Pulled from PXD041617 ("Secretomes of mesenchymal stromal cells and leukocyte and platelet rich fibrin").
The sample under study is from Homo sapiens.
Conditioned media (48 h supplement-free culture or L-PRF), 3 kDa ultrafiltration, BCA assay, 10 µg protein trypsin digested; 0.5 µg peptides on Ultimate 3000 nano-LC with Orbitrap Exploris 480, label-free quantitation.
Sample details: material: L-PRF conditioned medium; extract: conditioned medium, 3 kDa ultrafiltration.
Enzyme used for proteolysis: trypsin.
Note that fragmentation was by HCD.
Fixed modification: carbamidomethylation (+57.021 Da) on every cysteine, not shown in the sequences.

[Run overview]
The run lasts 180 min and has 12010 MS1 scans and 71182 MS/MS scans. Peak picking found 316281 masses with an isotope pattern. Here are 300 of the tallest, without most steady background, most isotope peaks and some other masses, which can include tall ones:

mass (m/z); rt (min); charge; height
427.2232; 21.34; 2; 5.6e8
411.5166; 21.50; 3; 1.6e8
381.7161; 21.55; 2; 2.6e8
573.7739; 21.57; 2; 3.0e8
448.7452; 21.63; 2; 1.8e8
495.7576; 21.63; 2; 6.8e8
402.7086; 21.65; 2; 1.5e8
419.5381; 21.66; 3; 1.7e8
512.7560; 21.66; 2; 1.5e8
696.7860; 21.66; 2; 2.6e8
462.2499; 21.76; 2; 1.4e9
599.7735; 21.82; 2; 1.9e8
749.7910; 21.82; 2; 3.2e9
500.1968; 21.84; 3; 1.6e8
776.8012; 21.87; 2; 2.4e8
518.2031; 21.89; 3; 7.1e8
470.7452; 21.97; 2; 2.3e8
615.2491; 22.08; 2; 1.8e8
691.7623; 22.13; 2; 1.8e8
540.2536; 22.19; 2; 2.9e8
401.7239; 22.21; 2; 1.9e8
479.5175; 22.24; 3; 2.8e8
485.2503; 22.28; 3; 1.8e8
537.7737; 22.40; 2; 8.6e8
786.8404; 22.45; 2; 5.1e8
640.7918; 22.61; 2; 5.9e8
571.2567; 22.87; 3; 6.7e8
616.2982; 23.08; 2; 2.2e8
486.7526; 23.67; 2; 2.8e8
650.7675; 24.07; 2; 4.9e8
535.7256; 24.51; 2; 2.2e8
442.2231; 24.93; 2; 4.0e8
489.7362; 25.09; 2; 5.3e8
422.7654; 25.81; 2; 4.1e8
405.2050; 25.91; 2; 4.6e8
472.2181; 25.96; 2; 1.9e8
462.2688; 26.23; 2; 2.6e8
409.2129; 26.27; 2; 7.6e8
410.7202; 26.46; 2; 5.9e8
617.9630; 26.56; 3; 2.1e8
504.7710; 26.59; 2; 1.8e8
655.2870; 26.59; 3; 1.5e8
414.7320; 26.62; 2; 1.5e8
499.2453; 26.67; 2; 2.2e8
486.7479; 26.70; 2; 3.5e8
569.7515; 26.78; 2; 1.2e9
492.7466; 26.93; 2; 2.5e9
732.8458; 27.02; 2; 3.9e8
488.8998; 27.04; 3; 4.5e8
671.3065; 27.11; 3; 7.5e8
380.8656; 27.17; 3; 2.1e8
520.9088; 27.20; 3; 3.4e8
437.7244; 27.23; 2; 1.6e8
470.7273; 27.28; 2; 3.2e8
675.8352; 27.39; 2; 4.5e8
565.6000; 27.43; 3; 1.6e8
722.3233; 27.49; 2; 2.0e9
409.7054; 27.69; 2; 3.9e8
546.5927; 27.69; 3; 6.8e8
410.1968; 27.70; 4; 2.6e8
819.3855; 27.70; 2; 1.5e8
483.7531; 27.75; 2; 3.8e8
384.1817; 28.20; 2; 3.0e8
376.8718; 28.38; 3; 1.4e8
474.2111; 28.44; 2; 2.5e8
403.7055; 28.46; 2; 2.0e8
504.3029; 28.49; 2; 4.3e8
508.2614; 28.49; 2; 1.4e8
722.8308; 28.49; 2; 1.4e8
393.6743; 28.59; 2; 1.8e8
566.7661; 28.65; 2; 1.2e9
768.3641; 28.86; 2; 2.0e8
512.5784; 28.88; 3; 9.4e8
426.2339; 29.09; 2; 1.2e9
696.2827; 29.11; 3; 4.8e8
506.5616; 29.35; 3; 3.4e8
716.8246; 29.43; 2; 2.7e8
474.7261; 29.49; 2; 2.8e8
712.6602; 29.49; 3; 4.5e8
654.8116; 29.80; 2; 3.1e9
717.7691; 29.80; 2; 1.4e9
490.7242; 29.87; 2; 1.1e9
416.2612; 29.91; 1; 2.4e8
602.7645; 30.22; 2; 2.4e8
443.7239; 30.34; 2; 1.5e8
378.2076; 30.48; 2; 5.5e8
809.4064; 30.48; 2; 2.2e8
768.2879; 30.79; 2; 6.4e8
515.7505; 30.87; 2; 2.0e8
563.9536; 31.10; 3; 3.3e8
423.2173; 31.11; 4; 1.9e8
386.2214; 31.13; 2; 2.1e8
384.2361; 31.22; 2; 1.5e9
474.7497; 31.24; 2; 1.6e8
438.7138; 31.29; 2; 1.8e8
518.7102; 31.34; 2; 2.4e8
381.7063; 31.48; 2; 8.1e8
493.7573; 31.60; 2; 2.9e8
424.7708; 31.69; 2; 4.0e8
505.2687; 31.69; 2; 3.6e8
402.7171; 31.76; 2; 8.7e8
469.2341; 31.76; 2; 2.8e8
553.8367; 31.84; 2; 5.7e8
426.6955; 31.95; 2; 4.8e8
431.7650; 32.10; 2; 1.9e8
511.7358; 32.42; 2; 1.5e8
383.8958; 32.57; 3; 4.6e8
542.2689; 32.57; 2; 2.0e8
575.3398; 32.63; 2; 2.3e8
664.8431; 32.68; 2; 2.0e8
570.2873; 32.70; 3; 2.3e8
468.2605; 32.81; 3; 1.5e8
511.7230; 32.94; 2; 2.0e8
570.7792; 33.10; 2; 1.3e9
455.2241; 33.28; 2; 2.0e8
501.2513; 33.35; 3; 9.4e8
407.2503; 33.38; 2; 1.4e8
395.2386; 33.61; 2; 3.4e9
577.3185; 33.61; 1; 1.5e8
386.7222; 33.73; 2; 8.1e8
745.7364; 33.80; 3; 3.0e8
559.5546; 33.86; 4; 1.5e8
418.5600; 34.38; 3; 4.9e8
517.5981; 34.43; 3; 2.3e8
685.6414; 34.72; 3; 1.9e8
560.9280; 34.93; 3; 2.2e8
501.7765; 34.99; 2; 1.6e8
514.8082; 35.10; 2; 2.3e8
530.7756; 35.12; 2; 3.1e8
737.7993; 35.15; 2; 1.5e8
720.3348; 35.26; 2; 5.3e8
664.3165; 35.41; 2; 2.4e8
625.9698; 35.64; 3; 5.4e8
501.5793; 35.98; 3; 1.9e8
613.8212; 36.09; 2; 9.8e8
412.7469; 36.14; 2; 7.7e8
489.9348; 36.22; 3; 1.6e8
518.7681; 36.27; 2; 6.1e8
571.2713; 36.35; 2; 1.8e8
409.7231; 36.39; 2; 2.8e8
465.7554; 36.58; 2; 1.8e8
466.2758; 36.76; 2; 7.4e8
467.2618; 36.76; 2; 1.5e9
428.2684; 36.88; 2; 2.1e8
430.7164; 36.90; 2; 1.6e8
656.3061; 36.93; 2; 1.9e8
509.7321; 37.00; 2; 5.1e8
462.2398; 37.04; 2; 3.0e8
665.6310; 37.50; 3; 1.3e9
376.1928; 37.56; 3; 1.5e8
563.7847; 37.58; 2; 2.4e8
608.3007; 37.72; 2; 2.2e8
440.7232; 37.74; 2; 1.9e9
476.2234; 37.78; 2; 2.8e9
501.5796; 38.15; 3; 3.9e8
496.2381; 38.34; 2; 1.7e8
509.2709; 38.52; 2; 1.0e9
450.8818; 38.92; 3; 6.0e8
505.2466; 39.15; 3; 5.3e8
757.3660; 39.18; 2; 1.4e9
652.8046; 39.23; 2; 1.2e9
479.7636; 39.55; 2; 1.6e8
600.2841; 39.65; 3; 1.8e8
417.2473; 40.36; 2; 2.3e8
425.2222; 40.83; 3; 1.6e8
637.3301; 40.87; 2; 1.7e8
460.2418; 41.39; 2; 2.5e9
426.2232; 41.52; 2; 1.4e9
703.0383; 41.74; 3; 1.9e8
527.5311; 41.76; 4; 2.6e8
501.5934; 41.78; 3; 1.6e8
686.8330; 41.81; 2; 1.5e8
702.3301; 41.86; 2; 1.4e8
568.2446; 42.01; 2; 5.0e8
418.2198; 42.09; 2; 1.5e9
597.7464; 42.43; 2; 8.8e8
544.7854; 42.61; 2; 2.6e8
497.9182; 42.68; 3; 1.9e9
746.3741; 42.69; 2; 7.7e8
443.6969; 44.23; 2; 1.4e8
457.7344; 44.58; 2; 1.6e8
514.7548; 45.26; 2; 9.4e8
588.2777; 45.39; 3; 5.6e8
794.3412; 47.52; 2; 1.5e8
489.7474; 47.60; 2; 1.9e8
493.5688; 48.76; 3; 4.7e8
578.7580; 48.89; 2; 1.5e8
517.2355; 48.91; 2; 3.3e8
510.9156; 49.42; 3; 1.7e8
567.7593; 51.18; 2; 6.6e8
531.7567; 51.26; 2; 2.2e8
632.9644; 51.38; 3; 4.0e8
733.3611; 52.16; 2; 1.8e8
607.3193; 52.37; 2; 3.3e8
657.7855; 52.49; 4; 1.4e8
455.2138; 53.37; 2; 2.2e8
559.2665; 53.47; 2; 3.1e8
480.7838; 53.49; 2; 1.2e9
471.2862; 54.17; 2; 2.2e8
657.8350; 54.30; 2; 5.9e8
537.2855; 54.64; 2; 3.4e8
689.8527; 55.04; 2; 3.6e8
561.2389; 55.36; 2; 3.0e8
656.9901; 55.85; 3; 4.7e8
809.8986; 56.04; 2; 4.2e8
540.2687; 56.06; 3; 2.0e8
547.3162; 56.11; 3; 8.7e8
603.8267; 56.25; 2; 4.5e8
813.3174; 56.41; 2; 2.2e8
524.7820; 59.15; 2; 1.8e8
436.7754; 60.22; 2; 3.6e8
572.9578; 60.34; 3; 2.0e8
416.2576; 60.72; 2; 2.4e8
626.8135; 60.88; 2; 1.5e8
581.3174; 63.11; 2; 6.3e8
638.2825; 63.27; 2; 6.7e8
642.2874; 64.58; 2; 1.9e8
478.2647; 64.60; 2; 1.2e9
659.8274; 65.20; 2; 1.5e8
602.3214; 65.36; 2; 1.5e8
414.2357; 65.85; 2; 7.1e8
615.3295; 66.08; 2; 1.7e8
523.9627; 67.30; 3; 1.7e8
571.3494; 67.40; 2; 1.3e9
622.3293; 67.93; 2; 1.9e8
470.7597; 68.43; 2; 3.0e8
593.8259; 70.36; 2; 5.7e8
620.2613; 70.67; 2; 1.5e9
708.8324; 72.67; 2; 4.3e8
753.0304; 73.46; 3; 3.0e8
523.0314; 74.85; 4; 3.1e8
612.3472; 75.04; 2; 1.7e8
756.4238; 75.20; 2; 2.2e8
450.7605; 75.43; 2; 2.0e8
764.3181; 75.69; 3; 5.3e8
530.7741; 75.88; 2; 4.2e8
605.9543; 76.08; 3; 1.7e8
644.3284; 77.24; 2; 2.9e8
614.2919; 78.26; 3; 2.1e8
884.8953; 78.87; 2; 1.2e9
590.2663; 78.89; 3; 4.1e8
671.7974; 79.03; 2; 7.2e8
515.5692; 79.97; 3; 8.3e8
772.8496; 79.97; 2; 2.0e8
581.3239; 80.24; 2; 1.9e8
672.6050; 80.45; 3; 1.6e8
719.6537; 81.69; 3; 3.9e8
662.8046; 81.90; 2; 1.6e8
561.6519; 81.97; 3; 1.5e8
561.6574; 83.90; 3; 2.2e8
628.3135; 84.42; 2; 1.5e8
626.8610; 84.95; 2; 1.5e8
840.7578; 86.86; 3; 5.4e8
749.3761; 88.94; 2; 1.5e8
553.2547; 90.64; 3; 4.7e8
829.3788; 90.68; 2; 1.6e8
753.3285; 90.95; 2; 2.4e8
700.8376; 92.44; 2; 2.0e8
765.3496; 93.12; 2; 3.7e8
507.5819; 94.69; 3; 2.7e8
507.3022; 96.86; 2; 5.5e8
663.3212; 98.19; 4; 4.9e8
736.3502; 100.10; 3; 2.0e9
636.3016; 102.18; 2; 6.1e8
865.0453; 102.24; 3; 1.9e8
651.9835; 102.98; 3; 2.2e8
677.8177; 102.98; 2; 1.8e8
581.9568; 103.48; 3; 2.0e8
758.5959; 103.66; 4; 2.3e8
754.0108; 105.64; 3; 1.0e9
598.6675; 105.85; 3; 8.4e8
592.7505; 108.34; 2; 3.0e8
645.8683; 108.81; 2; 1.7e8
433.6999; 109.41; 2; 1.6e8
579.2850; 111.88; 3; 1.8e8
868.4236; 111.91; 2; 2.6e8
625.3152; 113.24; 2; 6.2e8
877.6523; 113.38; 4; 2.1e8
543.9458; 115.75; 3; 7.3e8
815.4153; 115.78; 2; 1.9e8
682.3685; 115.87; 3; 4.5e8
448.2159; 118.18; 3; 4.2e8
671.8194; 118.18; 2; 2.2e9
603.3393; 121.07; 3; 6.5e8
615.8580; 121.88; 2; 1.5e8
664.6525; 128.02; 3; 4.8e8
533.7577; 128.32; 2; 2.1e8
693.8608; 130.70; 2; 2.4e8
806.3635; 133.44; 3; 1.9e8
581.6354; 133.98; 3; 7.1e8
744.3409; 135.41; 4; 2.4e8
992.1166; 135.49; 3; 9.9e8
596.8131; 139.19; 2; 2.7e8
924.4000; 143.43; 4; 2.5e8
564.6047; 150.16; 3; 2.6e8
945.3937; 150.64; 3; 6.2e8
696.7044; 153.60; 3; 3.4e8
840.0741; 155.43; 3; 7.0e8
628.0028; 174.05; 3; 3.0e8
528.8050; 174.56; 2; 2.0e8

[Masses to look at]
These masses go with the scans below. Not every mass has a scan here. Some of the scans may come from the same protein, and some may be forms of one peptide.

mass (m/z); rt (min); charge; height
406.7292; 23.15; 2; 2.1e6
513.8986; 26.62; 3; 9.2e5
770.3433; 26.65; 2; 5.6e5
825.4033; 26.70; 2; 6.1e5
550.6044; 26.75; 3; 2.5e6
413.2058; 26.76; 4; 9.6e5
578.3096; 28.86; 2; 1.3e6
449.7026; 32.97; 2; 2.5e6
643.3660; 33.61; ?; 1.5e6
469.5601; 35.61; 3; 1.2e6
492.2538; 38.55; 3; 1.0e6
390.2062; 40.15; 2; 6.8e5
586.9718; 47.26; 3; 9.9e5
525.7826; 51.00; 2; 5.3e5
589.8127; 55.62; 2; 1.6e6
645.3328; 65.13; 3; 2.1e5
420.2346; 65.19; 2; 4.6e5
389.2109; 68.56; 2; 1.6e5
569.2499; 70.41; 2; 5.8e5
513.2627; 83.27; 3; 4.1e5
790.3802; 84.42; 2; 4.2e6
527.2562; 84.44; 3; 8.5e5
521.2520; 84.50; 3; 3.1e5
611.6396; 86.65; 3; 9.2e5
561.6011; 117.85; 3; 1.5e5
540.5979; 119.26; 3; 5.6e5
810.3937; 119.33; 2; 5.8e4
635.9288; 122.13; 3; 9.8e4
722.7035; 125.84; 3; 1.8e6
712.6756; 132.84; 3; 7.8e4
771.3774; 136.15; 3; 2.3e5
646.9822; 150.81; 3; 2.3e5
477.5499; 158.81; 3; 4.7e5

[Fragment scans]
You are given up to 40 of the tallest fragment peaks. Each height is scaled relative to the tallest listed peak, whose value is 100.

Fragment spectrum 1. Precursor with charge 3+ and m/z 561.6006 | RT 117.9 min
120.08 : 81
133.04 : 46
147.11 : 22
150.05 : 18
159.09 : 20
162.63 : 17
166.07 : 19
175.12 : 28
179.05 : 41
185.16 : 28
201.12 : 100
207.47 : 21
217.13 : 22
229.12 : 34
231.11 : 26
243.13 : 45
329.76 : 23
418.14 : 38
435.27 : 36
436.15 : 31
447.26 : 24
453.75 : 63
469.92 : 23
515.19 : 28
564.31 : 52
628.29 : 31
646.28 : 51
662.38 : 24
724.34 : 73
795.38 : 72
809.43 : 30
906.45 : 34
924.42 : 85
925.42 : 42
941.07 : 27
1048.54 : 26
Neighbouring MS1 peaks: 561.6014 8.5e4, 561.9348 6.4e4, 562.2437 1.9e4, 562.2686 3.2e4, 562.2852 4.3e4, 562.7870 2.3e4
Peptide call: CSTSPLLEACEFLR [high, 99%]
Explained peaks: y_1 = 175.12 | y_3 = 435.27 | y_4 = 564.31 | y_5 = 724.34 | y_6 = 795.38 | y_7 = 924.42 | b_4 = 436.15 | b_6 = 646.28 | b_4-H2O = 418.14 | b_5-H2O = 515.19 | b_6-H2O = 628.29 | a_1 = 133.04 | internal LE = 243.13 | imm. F = 120.08

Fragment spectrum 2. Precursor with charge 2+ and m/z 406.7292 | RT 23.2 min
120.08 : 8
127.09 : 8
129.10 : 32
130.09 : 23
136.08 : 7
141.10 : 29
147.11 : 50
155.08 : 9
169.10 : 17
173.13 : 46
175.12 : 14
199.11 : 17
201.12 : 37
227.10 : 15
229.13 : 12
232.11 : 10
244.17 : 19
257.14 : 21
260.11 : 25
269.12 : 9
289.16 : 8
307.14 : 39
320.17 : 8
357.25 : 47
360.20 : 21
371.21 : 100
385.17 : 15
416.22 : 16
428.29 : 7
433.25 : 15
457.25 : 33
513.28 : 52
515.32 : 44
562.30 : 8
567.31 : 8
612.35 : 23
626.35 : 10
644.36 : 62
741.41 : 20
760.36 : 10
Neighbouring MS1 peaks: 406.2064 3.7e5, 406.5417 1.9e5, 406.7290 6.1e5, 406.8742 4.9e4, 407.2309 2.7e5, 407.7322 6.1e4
Peptide call: APESAPLK [high, 99%]
Explained peaks: y_1 = 147.11 | y_3 = 357.25 | y_4 = 428.29 | y_5 = 515.32 | y_6 = 644.36 | y_7 = 741.41 | y_7^2+ = 371.21 | b_2 = 169.10 | b_4 = 385.17 | y_1-H2O = 129.10 | y_1-NH3 = 130.09 | y_6-H2O = 626.35 | a_2 = 141.10 | internal PE-CO = 199.11 | internal PE = 227.10

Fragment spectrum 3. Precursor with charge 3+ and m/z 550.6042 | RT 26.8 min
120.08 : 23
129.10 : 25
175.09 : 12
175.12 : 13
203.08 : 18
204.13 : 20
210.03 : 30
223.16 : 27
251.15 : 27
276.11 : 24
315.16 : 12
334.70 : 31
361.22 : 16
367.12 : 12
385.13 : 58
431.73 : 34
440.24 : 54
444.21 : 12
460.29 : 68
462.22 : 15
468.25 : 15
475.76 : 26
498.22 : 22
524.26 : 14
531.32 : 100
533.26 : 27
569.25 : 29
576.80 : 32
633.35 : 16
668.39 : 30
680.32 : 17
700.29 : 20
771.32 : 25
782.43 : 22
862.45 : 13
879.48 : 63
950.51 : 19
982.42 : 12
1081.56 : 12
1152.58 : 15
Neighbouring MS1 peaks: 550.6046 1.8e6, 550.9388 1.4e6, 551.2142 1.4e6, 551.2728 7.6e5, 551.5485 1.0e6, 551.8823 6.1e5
Peptide call: SCHLAMAPNHAVVSR [high, 99%]
Explained peaks: y_1 = 175.12 | y_3 = 361.22 | y_4 = 460.29 | y_5 = 531.32 | y_6 = 668.39 | y_6^2+ = 334.70 | y_7 = 782.43 | y_8 = 879.48 | y_8^2+ = 440.24 | y_9 = 950.51 | y_9^2+ = 475.76 | y_10 = 1081.56 | y_11 = 1152.58 | y_11^2+ = 576.80 | y_12^2+ = 633.35 | y_13^3+ = 468.25 | b_3 = 385.13 | b_4 = 498.22 | b_5 = 569.25 | b_6 = 700.29 | b_7 = 771.32 | b_9 = 982.42 | y_8-NH3 = 862.45 | y_8-NH3^2+ = 431.73 | b_3-H2O = 367.12 | internal AM-CO = 175.09 | internal AM = 203.08 | internal HL-CO = 223.16 | internal HL = 251.15

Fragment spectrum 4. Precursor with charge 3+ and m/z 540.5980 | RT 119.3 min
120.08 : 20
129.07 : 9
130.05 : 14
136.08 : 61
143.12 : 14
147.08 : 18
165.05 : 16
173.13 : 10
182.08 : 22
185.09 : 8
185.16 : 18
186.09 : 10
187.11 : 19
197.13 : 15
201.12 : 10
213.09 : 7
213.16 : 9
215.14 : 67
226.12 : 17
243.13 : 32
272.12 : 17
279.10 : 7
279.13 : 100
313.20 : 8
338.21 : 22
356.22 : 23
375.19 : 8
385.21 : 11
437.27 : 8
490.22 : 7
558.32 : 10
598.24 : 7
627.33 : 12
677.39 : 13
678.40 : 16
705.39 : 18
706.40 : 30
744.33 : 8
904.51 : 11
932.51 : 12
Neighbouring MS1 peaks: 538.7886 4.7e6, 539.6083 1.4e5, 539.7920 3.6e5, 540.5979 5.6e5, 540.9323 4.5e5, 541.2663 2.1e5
Peptide call: EILVGDVGQTVDDPY [fairly high, 90%]
Explained peaks: y_1 = 182.08 | y_2 = 279.13 | b_2 = 243.13 | b_3 = 356.22 | b_6 = 627.33 | b_3-H2O = 338.21 | b_4-H2O = 437.27 | a_2 = 215.14 | internal TV-CO = 173.13 | internal DP-CO = 185.09 | internal LV-CO = 185.16 | internal GQ = 186.09 | internal TV = 201.12 | internal DP = 213.09 | internal LV = 213.16 | internal VGD = 272.12 | internal LVGD = 385.21 | imm. Y = 136.08

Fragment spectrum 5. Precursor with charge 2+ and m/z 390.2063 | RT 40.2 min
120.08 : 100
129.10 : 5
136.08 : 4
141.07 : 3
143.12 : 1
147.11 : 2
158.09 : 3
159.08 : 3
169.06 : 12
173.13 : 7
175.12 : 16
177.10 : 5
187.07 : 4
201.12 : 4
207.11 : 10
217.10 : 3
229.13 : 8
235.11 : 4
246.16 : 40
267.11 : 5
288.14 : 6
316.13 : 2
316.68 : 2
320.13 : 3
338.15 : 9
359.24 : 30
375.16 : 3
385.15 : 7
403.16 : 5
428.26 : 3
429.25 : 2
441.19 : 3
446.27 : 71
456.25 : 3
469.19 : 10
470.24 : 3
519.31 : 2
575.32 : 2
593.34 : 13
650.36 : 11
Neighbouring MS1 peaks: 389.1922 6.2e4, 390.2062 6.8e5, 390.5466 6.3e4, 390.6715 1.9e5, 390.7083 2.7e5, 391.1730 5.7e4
Peptide call: EGFSLAR [high, 99%]
Explained peaks: y_1 = 175.12 | y_2 = 246.16 | y_3 = 359.24 | y_4 = 446.27 | y_5 = 593.34 | y_6 = 650.36 | b_2 = 187.07 | y_1-NH3 = 158.09 | y_2-NH3 = 229.13 | y_4-H2O = 428.26 | y_4-NH3 = 429.25 | y_6-H2O^2+ = 316.68 | b_2-H2O = 169.06 | b_3-H2O = 316.13 | b_4-H2O = 403.16 | a_2 = 159.08 | internal SL-CO = 173.13 | internal SL = 201.12 | internal FS-CO = 207.11 | internal FS-H2O = 217.10 | internal FS = 235.11 | imm. F = 120.08

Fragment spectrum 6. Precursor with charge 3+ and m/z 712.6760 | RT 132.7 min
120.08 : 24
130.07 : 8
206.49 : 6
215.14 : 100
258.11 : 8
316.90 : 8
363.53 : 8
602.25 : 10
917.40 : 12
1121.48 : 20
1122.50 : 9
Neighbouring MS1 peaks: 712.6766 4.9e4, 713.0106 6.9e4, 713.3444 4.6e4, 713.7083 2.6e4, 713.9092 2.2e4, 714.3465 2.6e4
Peptide call: TFSHELSDFGLESTAGEIPV [low, 60%]; none of these [low, 40%]
Explained peaks: y_2 = 215.14 | b_5 = 602.25 | b_8 = 917.40 | b_10 = 1121.48 | internal AGE = 258.11 | imm. F = 120.08

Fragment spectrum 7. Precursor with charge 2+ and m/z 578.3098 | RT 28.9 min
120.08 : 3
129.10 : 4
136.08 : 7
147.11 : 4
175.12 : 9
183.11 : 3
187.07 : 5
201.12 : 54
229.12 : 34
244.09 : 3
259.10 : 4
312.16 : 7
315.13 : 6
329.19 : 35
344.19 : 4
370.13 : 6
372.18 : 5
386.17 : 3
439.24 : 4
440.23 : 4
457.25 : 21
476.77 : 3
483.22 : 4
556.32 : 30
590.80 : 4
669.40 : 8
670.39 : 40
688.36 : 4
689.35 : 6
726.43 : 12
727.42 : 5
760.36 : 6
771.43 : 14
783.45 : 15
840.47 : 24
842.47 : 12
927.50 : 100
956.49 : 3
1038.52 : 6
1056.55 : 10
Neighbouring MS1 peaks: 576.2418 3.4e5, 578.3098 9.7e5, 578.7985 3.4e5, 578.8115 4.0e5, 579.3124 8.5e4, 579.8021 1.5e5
Peptide call: VESGGGLVQPGR [high, 99%]
Explained peaks: y_1 = 175.12 | y_3 = 329.19 | y_4 = 457.25 | y_5 = 556.32 | y_6 = 669.40 | y_7 = 726.43 | y_8 = 783.45 | y_9 = 840.47 | y_10 = 927.50 | y_11 = 1056.55 | b_2 = 229.12 | y_3-NH3 = 312.16 | y_4-H2O = 439.24 | y_4-NH3 = 440.23 | a_2 = 201.12 | internal SGGG = 259.10

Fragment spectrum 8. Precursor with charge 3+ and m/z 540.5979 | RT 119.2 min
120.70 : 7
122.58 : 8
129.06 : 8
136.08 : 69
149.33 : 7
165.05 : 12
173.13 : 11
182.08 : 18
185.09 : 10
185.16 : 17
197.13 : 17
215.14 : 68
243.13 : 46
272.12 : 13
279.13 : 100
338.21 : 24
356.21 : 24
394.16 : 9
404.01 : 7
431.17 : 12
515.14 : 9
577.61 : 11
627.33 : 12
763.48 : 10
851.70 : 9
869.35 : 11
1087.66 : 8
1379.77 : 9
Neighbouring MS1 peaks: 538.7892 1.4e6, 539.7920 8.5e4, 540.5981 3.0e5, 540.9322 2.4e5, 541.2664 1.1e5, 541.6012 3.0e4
Same precursor as scan 4 and at about the same time. Recurring here: scan 4's b_2, b_3, b_6, y_1 and y_2.
Peptide call: EILVGDVGQTVDDPY [fairly high, 90%]
Explained peaks: y_1 = 182.08 | y_2 = 279.13 | y_3 = 394.16 | b_2 = 243.13 | b_3 = 356.21 | b_6 = 627.33 | b_3-H2O = 338.21 | a_2 = 215.14 | internal VGD = 272.12 | internal TVDD = 431.17 | imm. Y = 136.08

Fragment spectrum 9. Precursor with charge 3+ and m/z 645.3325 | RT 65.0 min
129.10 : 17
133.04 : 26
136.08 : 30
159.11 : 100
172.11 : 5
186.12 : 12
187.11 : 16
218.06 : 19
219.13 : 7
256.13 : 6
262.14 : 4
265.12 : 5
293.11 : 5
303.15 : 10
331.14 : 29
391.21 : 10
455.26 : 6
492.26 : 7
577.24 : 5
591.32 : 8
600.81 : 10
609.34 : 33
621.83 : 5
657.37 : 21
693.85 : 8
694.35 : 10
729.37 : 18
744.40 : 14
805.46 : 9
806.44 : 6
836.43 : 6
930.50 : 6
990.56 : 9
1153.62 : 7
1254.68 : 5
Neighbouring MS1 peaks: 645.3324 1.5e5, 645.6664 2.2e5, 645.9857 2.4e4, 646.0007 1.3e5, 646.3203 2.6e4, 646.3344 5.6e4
Peptide call: unassigned

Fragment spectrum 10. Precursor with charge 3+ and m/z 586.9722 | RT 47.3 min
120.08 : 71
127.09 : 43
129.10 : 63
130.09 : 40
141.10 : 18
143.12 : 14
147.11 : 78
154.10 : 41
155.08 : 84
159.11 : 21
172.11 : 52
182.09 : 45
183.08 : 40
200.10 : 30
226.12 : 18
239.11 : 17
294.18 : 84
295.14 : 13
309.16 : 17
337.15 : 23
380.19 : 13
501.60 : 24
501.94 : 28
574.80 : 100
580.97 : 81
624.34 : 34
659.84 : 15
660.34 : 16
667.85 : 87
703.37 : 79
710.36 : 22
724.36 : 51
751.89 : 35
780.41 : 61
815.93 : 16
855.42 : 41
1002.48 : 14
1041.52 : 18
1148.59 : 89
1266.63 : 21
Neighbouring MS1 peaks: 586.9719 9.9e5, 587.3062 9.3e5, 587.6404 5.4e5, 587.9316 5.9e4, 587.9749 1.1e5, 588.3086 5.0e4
Peptide call: QAGPASVPLRTEEEFK [high, 99%]
Explained peaks: y_1 = 147.11 | y_2 = 294.18 | y_9 = 1148.59 | y_9^2+ = 574.80 | y_10^2+ = 624.34 | y_11^2+ = 667.85 | y_12^2+ = 703.37 | y_13^2+ = 751.89 | y_13^3+ = 501.60 | y_14^2+ = 780.41 | y_15^2+ = 815.93 | b_2 = 200.10 | y_1-H2O = 129.10 | y_1-NH3 = 130.09 | b_2-H2O = 182.09 | b_2-NH3 = 183.08 | b_3-H2O = 239.11 | b_4-NH3 = 337.15 | b_13-H2O^2+ = 659.84 | b_14-H2O^2+ = 724.36 | a_2 = 172.11 | precursor-H2O^3+ = 580.97 | internal GP-CO = 127.09 | internal GP = 155.08 | internal AGP = 226.12 | imm. F = 120.08 | y_13^3+ M+1 = 501.94 | b_13-H2O^2+ M+1 = 660.34

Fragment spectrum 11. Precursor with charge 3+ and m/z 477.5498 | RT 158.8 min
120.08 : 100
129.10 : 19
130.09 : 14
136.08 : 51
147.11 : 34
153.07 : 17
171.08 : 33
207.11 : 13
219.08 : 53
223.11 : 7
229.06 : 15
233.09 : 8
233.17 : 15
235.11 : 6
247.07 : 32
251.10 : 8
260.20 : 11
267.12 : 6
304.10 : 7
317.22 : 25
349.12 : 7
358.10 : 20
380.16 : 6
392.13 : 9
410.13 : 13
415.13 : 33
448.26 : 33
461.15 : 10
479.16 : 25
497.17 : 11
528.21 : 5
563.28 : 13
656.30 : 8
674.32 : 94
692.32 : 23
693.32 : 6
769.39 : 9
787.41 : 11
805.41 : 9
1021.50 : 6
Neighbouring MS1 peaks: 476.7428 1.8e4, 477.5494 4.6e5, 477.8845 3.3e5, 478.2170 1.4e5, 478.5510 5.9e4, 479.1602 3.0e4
Peptide call: DMYSFLQ(-17.03)DMGLK [medium, 75%]; none of these [very low, 25%]
Explained peaks: y_1 = 147.11 | y_2 = 260.20 | y_3 = 317.22 | y_4 = 448.26 | y_5 = 563.28 | y_6 = 674.32 | y_7 = 787.41 | y_9 = 1021.50 | b_2 = 247.07 | b_3 = 410.13 | b_4 = 497.17 | y_1-H2O = 129.10 | y_1-NH3 = 130.09 | y_6-H2O = 656.30 | y_7-H2O = 769.39 | b_2-H2O = 229.06 | b_3-H2O = 392.13 | b_4-H2O = 479.16 | a_2 = 219.08 | internal SF-CO = 207.11 | internal YS-CO = 223.11 | internal YS-H2O = 233.09 | internal SF = 235.11 | internal YS = 251.10 | internal DMG = 304.10 | internal Q(-17.03)DM = 358.10 | internal Q(-17.03)DMG = 415.13 | imm. F = 120.08 | imm. Y = 136.08

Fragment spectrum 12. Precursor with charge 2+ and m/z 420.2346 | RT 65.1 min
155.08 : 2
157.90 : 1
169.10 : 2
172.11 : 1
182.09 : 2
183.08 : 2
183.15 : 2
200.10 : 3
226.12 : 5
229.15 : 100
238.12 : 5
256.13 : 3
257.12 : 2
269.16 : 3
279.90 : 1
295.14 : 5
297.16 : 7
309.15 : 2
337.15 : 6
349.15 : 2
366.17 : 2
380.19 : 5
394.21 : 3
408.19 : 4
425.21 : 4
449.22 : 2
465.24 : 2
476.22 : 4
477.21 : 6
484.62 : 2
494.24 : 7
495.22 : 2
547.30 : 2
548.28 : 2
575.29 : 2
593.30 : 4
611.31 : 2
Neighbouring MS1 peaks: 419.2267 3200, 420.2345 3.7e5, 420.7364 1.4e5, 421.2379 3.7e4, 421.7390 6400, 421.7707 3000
Peptide call: QAGPASVPL [fairly high, 95%]
Explained peaks: y_2 = 229.15 | b_2 = 200.10 | b_3 = 257.12 | b_5 = 425.21 | b_7 = 611.31 | b_2-H2O = 182.09 | b_2-NH3 = 183.08 | b_4-NH3 = 337.15 | b_5-NH3 = 408.19 | b_6-H2O = 494.24 | b_6-NH3 = 495.22 | b_7-H2O = 593.30 | a_2 = 172.11 | internal GP = 155.08 | internal PA = 169.10 | internal AGP = 226.12 | internal PAS-H2O = 238.12 | internal PAS = 256.13 | internal AGPA = 297.16

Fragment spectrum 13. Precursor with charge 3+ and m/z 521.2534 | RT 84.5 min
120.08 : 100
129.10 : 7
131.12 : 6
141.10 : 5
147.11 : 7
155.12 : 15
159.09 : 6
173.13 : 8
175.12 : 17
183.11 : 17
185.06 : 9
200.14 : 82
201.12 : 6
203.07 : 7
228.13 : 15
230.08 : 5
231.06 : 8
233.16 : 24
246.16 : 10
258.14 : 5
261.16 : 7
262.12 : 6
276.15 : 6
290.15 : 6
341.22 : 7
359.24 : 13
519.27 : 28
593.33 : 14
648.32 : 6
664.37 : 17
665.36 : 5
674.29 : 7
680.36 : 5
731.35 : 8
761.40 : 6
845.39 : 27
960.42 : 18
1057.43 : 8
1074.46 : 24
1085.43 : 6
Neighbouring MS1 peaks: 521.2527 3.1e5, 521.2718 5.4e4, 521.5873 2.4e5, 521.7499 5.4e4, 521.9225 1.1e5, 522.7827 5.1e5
Peptide call: NLLFNDNT(-18.01)ECLAR [fairly high, 85%]; none of these [very low, 15%]
Explained peaks: y_1 = 175.12 | y_2 = 246.16 | y_3 = 359.24 | y_4 = 519.27 | y_5 = 648.32 | y_6 = 731.35 | y_7 = 845.39 | y_8 = 960.42 | y_9 = 1074.46 | b_2 = 228.13 | b_3 = 341.22 | y_9-NH3 = 1057.43 | a_2 = 200.14 | internal ND = 230.08 | internal LF-CO = 233.16 | internal LF = 261.16 | internal FN = 262.12 | imm. F = 120.08

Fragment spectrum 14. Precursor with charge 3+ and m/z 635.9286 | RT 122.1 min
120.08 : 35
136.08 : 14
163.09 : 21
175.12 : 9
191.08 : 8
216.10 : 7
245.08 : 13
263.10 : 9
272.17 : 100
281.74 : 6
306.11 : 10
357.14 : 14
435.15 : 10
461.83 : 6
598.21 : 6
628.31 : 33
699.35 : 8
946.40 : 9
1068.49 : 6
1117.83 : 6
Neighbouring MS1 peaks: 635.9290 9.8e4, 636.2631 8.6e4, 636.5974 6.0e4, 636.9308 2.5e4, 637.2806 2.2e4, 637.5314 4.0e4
Peptide call: (+43.01)-FDEYFSQSCAPGSDPR [fairly high, 90%]
Explained peaks: y_1 = 175.12 | y_2 = 272.17 | y_6 = 628.31 | y_7 = 699.35 | y_9 = 946.40 | b_1 = 191.08 | b_2 = 306.11 | b_3 = 435.15 | b_4 = 598.21 | a_1 = 163.09 | internal SQ = 216.10 | internal DE = 245.08 | internal PGSD = 357.14 | imm. F = 120.08 | imm. Y = 136.08

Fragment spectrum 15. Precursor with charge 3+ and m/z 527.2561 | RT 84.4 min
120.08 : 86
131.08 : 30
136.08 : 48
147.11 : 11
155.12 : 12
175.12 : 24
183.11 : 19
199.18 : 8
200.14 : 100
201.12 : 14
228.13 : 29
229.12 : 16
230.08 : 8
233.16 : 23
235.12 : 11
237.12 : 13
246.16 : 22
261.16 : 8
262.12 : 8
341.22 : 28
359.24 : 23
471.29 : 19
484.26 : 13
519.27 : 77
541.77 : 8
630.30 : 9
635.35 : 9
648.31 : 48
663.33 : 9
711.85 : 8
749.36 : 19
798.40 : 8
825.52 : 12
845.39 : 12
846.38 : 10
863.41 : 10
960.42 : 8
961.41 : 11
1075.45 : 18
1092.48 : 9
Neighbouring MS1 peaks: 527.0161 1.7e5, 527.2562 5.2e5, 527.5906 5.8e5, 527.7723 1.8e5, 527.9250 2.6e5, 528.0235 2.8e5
Relative to scan 13, the neutral mass is about 18.01 Da heavier. Shared peaks include scan 13's b_2, b_3, y_1, y_2, y_3, y_4 and y_5. Moved by the same mass: scan 13's y_6 to 749.36, y_7 to 863.41, y_9 to 1092.48.
Peptide call: NLLFNDNTECLAR [high, 99%]
Explained peaks: y_1 = 175.12 | y_2 = 246.16 | y_3 = 359.24 | y_4 = 519.27 | y_5 = 648.31 | y_6 = 749.36 | y_7 = 863.41 | y_9 = 1092.48 | b_2 = 228.13 | b_3 = 341.22 | y_5-H2O = 630.30 | y_7-H2O = 845.39 | y_7-NH3 = 846.38 | y_8-H2O = 960.42 | y_8-NH3 = 961.41 | y_9-NH3 = 1075.45 | a_2 = 200.14 | internal ND = 230.08 | internal LF-CO = 233.16 | internal LF = 261.16 | internal FN = 262.12 | imm. F = 120.08

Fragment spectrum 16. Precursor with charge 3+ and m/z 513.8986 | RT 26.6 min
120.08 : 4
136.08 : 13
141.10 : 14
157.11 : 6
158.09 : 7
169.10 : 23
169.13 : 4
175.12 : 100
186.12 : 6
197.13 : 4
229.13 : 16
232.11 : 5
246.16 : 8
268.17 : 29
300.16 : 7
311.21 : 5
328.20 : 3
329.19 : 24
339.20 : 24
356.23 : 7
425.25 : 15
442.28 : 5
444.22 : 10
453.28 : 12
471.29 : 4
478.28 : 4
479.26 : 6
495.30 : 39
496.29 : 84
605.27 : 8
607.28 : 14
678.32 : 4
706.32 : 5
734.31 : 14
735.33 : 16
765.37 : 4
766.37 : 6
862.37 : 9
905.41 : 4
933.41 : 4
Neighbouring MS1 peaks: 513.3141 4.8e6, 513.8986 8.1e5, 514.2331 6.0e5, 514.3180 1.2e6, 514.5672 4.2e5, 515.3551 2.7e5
Peptide call: FRDGEEAGAYDGPR [high, 99%]
Explained peaks: y_1 = 175.12 | y_3 = 329.19 | y_4 = 444.22 | y_5 = 607.28 | y_6 = 678.32 | y_7 = 735.33 | b_5 = 605.27 | b_6 = 734.31 | b_8 = 862.37 | b_9 = 933.41 | y_1-H2O = 157.11 | y_1-NH3 = 158.09 | a_6 = 706.32 | a_9 = 905.41 | imm. F = 120.08 | imm. Y = 136.08

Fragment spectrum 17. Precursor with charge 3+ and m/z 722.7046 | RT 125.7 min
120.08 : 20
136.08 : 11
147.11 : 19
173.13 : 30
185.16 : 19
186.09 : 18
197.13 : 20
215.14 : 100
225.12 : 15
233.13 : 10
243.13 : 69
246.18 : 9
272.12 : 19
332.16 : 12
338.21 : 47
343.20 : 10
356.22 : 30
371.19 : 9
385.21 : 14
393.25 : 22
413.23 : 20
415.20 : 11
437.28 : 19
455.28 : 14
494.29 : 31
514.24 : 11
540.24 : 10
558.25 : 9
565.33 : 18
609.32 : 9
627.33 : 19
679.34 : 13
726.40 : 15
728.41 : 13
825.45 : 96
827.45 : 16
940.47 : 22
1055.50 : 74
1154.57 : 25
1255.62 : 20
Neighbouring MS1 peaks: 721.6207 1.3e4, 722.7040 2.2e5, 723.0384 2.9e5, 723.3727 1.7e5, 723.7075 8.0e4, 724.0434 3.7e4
Relative to scan 4, the neutral mass is about 546.32 Da heavier. Shared peaks include scan 4's b_2, b_3 and b_6. Moved by the same mass: scan 4's y_2 to 825.45 (y_7 here).
Peptide call: EILVGDVGQTVDDPYATFVK [high, 99%]
Explained peaks: y_1 = 147.11 | y_2 = 246.18 | y_3 = 393.25 | y_3^2+ = 197.13 | y_4 = 494.29 | y_5 = 565.33 | y_7 = 825.45 | y_7^2+ = 413.23 | y_8 = 940.47 | y_9 = 1055.50 | y_10 = 1154.57 | y_11 = 1255.62 | b_2 = 243.13 | b_3 = 356.22 | b_4 = 455.28 | b_6 = 627.33 | b_7 = 726.40 | b_2-H2O = 225.12 | b_3-H2O = 338.21 | b_4-H2O = 437.28 | b_6-H2O = 609.32 | a_2 = 215.14 | internal GQ = 186.09 | internal VGD = 272.12 | internal PYA = 332.16 | internal VGDV = 371.19 | internal LVGD = 385.21 | internal PYATFV = 679.34 | imm. F = 120.08 | imm. Y = 136.08

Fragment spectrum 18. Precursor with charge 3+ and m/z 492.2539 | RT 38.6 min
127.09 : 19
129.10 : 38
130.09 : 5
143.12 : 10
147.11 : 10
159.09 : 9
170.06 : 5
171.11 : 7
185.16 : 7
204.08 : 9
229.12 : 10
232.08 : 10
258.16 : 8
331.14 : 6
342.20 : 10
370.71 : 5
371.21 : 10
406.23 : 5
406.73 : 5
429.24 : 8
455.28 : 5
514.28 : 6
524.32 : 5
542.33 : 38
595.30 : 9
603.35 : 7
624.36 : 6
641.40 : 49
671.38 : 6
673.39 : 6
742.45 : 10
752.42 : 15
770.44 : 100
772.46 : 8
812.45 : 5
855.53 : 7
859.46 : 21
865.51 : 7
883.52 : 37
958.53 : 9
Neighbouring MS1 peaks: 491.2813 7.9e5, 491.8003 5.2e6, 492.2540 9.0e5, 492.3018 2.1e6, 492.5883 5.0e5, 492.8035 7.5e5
Peptide call: VWCAVGEQELRK [fairly high, 90%]
Explained peaks: y_1 = 147.11 | y_7 = 859.46 | y_8 = 958.53 | y_10^2+ = 595.30 | y_1-H2O = 129.10 | y_1-NH3 = 130.09 | a_2 = 258.16 | imm. W = 159.09

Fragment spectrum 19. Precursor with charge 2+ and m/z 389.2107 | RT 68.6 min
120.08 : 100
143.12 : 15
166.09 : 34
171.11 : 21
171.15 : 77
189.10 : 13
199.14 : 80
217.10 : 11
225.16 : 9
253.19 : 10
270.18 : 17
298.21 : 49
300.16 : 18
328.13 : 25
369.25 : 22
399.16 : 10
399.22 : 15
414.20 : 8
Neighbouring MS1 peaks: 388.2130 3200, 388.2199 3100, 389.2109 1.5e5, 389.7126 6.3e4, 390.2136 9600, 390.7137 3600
Peptide call: VVVAENF [fairly high, 90%]
Explained peaks: y_1 = 166.09 | b_2 = 199.14 | b_3 = 298.21 | b_4 = 369.25 | a_2 = 171.15 | internal VA-CO = 143.12 | internal VA = 171.11 | internal VVA = 270.18 | internal VAE = 300.16 | internal VVAE = 399.22 | internal VAEN = 414.20 | imm. F = 120.08

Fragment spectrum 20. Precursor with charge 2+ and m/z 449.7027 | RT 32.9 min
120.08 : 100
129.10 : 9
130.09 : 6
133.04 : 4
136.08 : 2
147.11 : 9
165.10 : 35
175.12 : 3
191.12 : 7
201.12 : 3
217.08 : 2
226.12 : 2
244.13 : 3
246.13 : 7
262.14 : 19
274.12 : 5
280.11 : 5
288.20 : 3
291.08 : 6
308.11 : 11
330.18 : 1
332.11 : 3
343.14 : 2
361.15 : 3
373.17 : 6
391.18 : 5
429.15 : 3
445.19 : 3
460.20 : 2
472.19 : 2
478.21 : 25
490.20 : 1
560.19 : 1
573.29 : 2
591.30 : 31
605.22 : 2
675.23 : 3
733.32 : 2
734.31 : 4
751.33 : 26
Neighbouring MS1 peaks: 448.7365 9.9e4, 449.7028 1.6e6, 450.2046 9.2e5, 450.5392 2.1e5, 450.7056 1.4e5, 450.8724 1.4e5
Peptide call: FCLSEDK [high, 99%]
Explained peaks: y_1 = 147.11 | y_2 = 262.14 | y_3 = 391.18 | y_4 = 478.21 | y_5 = 591.30 | y_6 = 751.33 | b_2 = 308.11 | y_1-H2O = 129.10 | y_1-NH3 = 130.09 | y_2-H2O = 244.13 | y_3-H2O = 373.17 | y_4-H2O = 460.20 | y_5-H2O = 573.29 | y_6-H2O = 733.32 | y_6-NH3 = 734.31 | a_2 = 280.11 | internal LS = 201.12 | internal SE = 217.08 | internal CL-CO = 246.13 | internal CL = 274.12 | internal SED = 332.11 | internal CLS-H2O = 343.14 | internal CLS = 361.15 | internal LSED = 445.19 | imm. F = 120.08 | imm. C(cam) = 133.04

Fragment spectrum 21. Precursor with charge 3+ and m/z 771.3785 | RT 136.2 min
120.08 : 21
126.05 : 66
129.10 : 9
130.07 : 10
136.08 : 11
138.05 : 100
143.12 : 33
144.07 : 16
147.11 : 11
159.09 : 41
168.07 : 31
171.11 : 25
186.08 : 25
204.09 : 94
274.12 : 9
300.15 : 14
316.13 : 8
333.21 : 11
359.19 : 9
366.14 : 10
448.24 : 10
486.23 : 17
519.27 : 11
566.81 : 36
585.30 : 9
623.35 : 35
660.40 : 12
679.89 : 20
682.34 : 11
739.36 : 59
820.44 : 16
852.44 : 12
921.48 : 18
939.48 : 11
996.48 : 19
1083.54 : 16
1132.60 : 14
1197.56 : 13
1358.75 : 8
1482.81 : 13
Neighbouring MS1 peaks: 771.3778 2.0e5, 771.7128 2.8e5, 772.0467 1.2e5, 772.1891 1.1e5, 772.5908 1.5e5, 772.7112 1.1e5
Peptide call: GLEWVSGISWNSGSIGYADSVK [high, 99%]
Explained peaks: y_1 = 147.11 | y_3 = 333.21 | y_4 = 448.24 | y_5 = 519.27 | y_6 = 682.34 | y_7 = 739.36 | y_8 = 852.44 | y_9 = 939.48 | y_10 = 996.48 | y_11 = 1083.54 | y_12 = 1197.56 | b_2 = 171.11 | b_3 = 300.15 | b_4 = 486.23 | b_5 = 585.30 | y_1-H2O = 129.10 | y_9-H2O = 921.48 | a_2 = 143.12 | imm. Y = 136.08 | imm. W = 159.09

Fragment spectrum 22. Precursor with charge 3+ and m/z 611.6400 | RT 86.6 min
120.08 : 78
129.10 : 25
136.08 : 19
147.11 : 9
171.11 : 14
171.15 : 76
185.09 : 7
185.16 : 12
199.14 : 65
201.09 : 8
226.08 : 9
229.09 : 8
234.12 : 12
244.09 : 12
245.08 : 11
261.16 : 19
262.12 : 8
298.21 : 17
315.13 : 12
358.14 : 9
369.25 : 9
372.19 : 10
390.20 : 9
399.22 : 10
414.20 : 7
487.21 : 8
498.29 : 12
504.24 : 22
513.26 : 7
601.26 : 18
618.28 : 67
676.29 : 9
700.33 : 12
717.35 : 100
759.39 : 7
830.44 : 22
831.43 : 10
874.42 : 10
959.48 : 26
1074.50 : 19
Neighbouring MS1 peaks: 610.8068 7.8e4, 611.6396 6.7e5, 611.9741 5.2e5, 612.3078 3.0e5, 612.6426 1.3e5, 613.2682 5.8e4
Relative to scan 19, this peptide measures about 1055.49 Da heavier. Recurring here: scan 19's b_2, b_3 and b_4.
Peptide call: VVVAENFDEIVNNENK [high, 99%]
Explained peaks: y_1 = 147.11 | y_2 = 261.16 | y_3 = 390.20 | y_4 = 504.24 | y_5 = 618.28 | y_6 = 717.35 | y_7 = 830.44 | y_8 = 959.48 | y_9 = 1074.50 | b_2 = 199.14 | b_3 = 298.21 | b_4 = 369.25 | b_5 = 498.29 | b_7 = 759.39 | b_8 = 874.42 | y_1-H2O = 129.10 | y_3-H2O = 372.19 | y_4-NH3 = 487.21 | y_5-NH3 = 601.26 | y_6-NH3 = 700.33 | a_2 = 171.15 | internal VA = 171.11 | internal AE = 201.09 | internal EN-H2O = 226.08 | internal NN = 229.09 | internal NF-CO = 234.12 | internal EN = 244.09 | internal DE = 245.08 | internal NF = 262.12 | internal AEN = 315.13 | internal NNE = 358.14 | internal VAEN = 414.20 | imm. F = 120.08

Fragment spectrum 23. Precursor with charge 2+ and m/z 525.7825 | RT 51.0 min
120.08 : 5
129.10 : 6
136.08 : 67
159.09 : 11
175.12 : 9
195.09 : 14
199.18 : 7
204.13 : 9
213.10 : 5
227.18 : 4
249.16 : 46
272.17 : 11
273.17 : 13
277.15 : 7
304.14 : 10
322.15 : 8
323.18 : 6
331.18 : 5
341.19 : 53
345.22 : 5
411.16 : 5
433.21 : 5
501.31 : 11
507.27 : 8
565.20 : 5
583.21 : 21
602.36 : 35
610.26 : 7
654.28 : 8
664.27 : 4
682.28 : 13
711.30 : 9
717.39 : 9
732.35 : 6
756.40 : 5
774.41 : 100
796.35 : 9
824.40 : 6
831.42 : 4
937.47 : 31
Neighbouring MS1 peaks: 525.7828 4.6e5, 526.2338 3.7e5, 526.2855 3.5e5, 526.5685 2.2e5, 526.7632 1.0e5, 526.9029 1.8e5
Peptide call: LYGDTGVLGR [high, 99%]
Explained peaks: y_1 = 175.12 | y_3 = 345.22 | y_5 = 501.31 | y_6 = 602.36 | y_7 = 717.39 | y_8 = 774.41 | y_9 = 937.47 | b_2 = 277.15 | y_8-H2O = 756.40 | a_2 = 249.16 | imm. Y = 136.08

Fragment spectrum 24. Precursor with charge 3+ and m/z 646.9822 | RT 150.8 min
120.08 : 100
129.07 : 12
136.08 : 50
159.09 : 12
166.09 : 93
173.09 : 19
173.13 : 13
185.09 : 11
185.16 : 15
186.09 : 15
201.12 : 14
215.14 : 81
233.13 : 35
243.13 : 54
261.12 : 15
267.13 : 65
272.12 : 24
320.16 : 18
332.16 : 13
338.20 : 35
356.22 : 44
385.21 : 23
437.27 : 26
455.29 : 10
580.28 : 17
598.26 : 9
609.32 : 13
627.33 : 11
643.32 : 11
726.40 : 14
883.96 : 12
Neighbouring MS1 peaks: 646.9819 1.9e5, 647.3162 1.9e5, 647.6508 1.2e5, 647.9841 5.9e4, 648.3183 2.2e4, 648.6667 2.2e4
Compared with scan 17, the neutral mass is about 227.17 Da lighter. Shared peaks include that scan's b_2, b_3, b_4, b_6 and b_7. Shifted by that mass: scan 17's y_3 to 166.09 (y_1 here), y_4 to 267.13 (y_2 here).
Peptide call: EILVGDVGQTVDDPYATF [fairly high, 90%]
Explained peaks: y_1 = 166.09 | y_2 = 267.13 | b_2 = 243.13 | b_3 = 356.22 | b_4 = 455.29 | b_6 = 627.33 | b_7 = 726.40 | y_3-H2O = 320.16 | y_5-H2O = 580.28 | b_3-H2O = 338.20 | b_4-H2O = 437.27 | b_6-H2O = 609.32 | a_2 = 215.14 | internal AT = 173.09 | internal TV-CO = 173.13 | internal GQ = 186.09 | internal TV = 201.12 | internal PY-CO = 233.13 | internal PY = 261.12 | internal VGD = 272.12 | internal PYA = 332.16 | internal LVGD = 385.21 | imm. F = 120.08 | imm. Y = 136.08

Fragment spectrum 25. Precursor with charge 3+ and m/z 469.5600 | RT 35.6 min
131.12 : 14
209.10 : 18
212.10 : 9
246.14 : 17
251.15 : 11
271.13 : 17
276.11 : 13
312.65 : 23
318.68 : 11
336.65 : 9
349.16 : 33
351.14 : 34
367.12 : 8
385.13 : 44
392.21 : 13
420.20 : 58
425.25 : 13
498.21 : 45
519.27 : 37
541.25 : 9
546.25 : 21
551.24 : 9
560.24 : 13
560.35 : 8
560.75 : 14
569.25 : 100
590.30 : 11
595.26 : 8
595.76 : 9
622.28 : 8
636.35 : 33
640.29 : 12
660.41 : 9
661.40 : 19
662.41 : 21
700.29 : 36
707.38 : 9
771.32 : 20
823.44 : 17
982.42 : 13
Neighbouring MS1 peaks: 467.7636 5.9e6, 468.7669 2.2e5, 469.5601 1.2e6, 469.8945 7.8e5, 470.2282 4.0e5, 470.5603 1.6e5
Relative to scan 3, the neutral mass is about 243.13 Da lighter. Shared peaks include scan 3's b_3, b_4, b_5, b_6, b_7 and b_9. Shifted by that mass, divided by the ion's charge: that scan's y_6 to 425.25 (y_4 here), y_8 to 636.35 (y_6 here), y_8^2+ to 318.68 (y_6^2+ here), y_9 to 707.38 (y_7 here).
Peptide call: SCHLAMAPNHAVV [high, 99%]
Explained peaks: y_4 = 425.25 | y_6 = 636.35 | y_6^2+ = 318.68 | y_7 = 707.38 | b_3 = 385.13 | b_4 = 498.21 | b_5 = 569.25 | b_6 = 700.29 | b_7 = 771.32 | b_9 = 982.42 | b_10^2+ = 560.24 | b_11^2+ = 595.76 | b_3-H2O = 367.12 | b_5-H2O = 551.24 | a_5 = 541.25 | internal HA = 209.10 | internal PN = 212.10 | internal HL = 251.15 | internal PNH = 349.16 | internal APNH = 420.20 | internal PNHAV = 519.27 | b_10^2+ M+1 = 560.75

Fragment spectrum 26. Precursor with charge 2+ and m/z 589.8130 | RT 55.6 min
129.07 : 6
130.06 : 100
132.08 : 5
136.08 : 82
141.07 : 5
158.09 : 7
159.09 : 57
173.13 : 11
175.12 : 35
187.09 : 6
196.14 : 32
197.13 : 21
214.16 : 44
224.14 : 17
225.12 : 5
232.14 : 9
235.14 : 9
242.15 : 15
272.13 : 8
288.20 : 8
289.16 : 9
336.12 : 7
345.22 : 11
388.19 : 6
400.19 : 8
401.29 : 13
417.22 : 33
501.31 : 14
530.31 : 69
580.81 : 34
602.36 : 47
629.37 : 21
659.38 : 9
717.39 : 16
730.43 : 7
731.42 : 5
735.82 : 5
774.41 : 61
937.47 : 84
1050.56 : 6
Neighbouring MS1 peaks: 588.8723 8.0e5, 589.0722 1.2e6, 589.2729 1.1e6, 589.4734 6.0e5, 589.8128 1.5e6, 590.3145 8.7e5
Compared with scan 23, the neutral mass is about 128.06 Da heavier. Shared peaks include that scan's y_1, y_3, y_5, y_6, y_7, y_8 and y_9.
Peptide call: QLYGDTGVLGR [high, 99%]
Explained peaks: y_1 = 175.12 | y_2 = 232.14 | y_3 = 345.22 | y_5 = 501.31 | y_6 = 602.36 | y_7 = 717.39 | y_8 = 774.41 | y_9 = 937.47 | y_10 = 1050.56 | b_2 = 242.15 | y_1-NH3 = 158.09 | b_2-H2O = 224.14 | b_2-NH3 = 225.12 | b_3-NH3 = 388.19 | a_2 = 214.16 | precursor-H2O^2+ = 580.81 | internal YGD = 336.12 | imm. Y = 136.08

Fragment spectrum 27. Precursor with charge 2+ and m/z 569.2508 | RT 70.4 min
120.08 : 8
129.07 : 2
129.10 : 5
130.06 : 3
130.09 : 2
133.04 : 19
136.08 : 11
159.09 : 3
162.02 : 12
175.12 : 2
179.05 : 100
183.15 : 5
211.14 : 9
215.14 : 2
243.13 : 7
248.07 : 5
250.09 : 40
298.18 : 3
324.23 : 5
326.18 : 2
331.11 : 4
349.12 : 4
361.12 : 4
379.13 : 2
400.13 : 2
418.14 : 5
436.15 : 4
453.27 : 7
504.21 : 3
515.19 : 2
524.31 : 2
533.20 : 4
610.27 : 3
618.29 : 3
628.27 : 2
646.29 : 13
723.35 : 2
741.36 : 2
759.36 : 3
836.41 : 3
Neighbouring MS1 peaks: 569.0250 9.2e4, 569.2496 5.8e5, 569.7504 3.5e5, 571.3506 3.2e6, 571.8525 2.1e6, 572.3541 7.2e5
Against scan 1, this peptide measures about 545.29 Da lighter. The peaks in common include scan 1's b_4 and b_6. Shifted by that mass: that scan's y_5 to 179.05 (y_1 here), y_6 to 250.09 (y_2 here), y_7 to 379.13 (y_3 here).
Peptide call: CSTSPLLEAC [high, 99%]
Explained peaks: y_1 = 179.05 | y_2 = 250.09 | y_3 = 379.13 | b_2 = 248.07 | b_3 = 349.12 | b_4 = 436.15 | b_5 = 533.20 | b_6 = 646.29 | b_7 = 759.36 | y_3-H2O = 361.12 | b_3-H2O = 331.11 | b_4-H2O = 418.14 | b_5-H2O = 515.19 | b_6-H2O = 628.27 | b_7-H2O = 741.36 | a_1 = 133.04 | a_6 = 618.29 | internal PL-CO = 183.15 | internal PL = 211.14 | internal LE-CO = 215.14 | internal LE = 243.13 | internal SPL = 298.18 | internal PLL = 324.23 | internal PLLE = 453.27 | internal PLLEA = 524.31

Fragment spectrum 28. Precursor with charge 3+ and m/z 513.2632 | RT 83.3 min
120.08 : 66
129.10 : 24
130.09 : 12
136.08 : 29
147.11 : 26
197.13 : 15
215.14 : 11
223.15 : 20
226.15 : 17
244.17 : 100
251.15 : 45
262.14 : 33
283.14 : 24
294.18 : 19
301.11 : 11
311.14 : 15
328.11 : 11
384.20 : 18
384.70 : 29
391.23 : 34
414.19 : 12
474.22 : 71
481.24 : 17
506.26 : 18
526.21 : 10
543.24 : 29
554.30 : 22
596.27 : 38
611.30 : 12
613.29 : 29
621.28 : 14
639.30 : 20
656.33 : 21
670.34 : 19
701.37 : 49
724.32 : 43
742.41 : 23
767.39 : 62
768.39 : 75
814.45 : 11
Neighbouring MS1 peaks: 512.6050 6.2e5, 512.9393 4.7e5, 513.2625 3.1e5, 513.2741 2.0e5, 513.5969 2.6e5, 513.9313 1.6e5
Peptide call: HLTEDQIFYFPK [high, 99%]
Explained peaks: y_1 = 147.11 | y_2 = 244.17 | y_3 = 391.23 | y_4 = 554.30 | y_5 = 701.37 | y_6 = 814.45 | b_2 = 251.15 | b_4 = 481.24 | b_5 = 596.27 | b_6 = 724.32 | y_1-H2O = 129.10 | y_1-NH3 = 130.09 | y_2-H2O = 226.15 | b_10-NH3^2+ = 639.30 | a_2 = 223.15 | internal LT-H2O = 197.13 | internal LT = 215.14 | internal FY-CO = 283.14 | internal FY = 311.14 | imm. F = 120.08 | imm. Y = 136.08

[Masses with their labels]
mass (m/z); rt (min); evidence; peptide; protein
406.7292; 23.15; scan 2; APESAPLK; CFL1 (or a close relative)
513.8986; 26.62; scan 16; FRDGEEAGAYDGPR; PDIA3
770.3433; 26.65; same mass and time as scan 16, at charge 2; FRDGEEAGAYDGPR; PDIA3
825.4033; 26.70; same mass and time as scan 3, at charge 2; SCHLAMAPNHAVVSR; LTF
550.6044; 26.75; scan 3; SCHLAMAPNHAVVSR; LTF
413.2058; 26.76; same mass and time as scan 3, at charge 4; SCHLAMAPNHAVVSR; LTF
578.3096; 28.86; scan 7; VESGGGLVQPGR; IGHV3-9 (or a close relative)
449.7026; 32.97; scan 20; FCLSEDK; CFL1
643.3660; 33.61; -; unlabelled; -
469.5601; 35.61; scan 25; SCHLAMAPNHAVV; LTF
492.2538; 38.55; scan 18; VWCAVGEQELRK; LTF
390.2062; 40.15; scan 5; EGFSLAR; PCSK6
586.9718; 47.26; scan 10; QAGPASVPLRTEEEFK; PDIA3
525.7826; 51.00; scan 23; LYGDTGVLGR; C8G
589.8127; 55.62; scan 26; QLYGDTGVLGR; C8G
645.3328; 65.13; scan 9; unlabelled; -
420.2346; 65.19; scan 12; QAGPASVPL; PDIA3
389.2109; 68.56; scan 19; VVVAENF; PDIA3
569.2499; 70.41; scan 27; CSTSPLLEAC; LTF
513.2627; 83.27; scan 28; HLTEDQIFYFPK; C8G
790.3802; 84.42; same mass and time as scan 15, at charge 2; NLLFNDNTECLAR; LTF
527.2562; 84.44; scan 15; NLLFNDNTECLAR; LTF
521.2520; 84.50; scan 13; NLLFNDNT(-18.01)ECLAR; LTF
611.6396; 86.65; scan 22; VVVAENFDEIVNNENK; PDIA3
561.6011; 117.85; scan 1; CSTSPLLEACEFLR; LTF
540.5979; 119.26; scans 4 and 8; EILVGDVGQTVDDPY; CFL1
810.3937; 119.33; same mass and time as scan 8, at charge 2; EILVGDVGQTVDDPY; CFL1
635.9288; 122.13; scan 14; (+43.01)-FDEYFSQSCAPGSDPR; LTF
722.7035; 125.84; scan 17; EILVGDVGQTVDDPYATFVK; CFL1
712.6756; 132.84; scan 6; TFSHELSDFGLESTAGEIPV (uncertain); PDIA3, if the peptide is right
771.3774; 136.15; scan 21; GLEWVSGISWNSGSIGYADSVK; IGHV3-9
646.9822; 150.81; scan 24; EILVGDVGQTVDDPYATF; CFL1
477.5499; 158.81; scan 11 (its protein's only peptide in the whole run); DMYSFLQ(-17.03)DMGLK (uncertain); A2M of Bos taurus, a contaminant, if the peptide is right (rests on one peptide)

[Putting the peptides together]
- Scans 1, 3, 13, 14, 15, 18, 25 and 27: 7 peptides of Lactotransferrin (LTF, P02788). These scans cover residues 365-376, 504-519, 607-621, 659-671 and 696-709 of its 710 residues.
- Scans 2, 4, 8, 17, 20 and 24: 5 peptides of Cofilin-1 (CFL1, P23528). These scans cover residues 38-44, 54-73 and 105-112 of its 166 residues. 1 of the peptides could also come from a close relative.
- Scans 7 and 21: 2 peptides of Immunoglobulin heavy variable 3-9 (IGHV3-9, P01782). These scans cover residues 24-35 and 63-84 of its 118 residues. 1 of the peptides could also come from a close relative.
- Scans 10, 12, 16, 19 and 22: 5 peptides of Protein disulfide-isomerase A3 (PDIA3, P30101). These scans cover residues 106-119, 131-146 and 380-395 of its 505 residues. Scan 6 may belong here too.
- Scans 23, 26 and 28: 3 peptides of Complement component C8 gamma chain (C8G, P07360). These scans cover residues 101-111 and 173-184 of its 202 residues.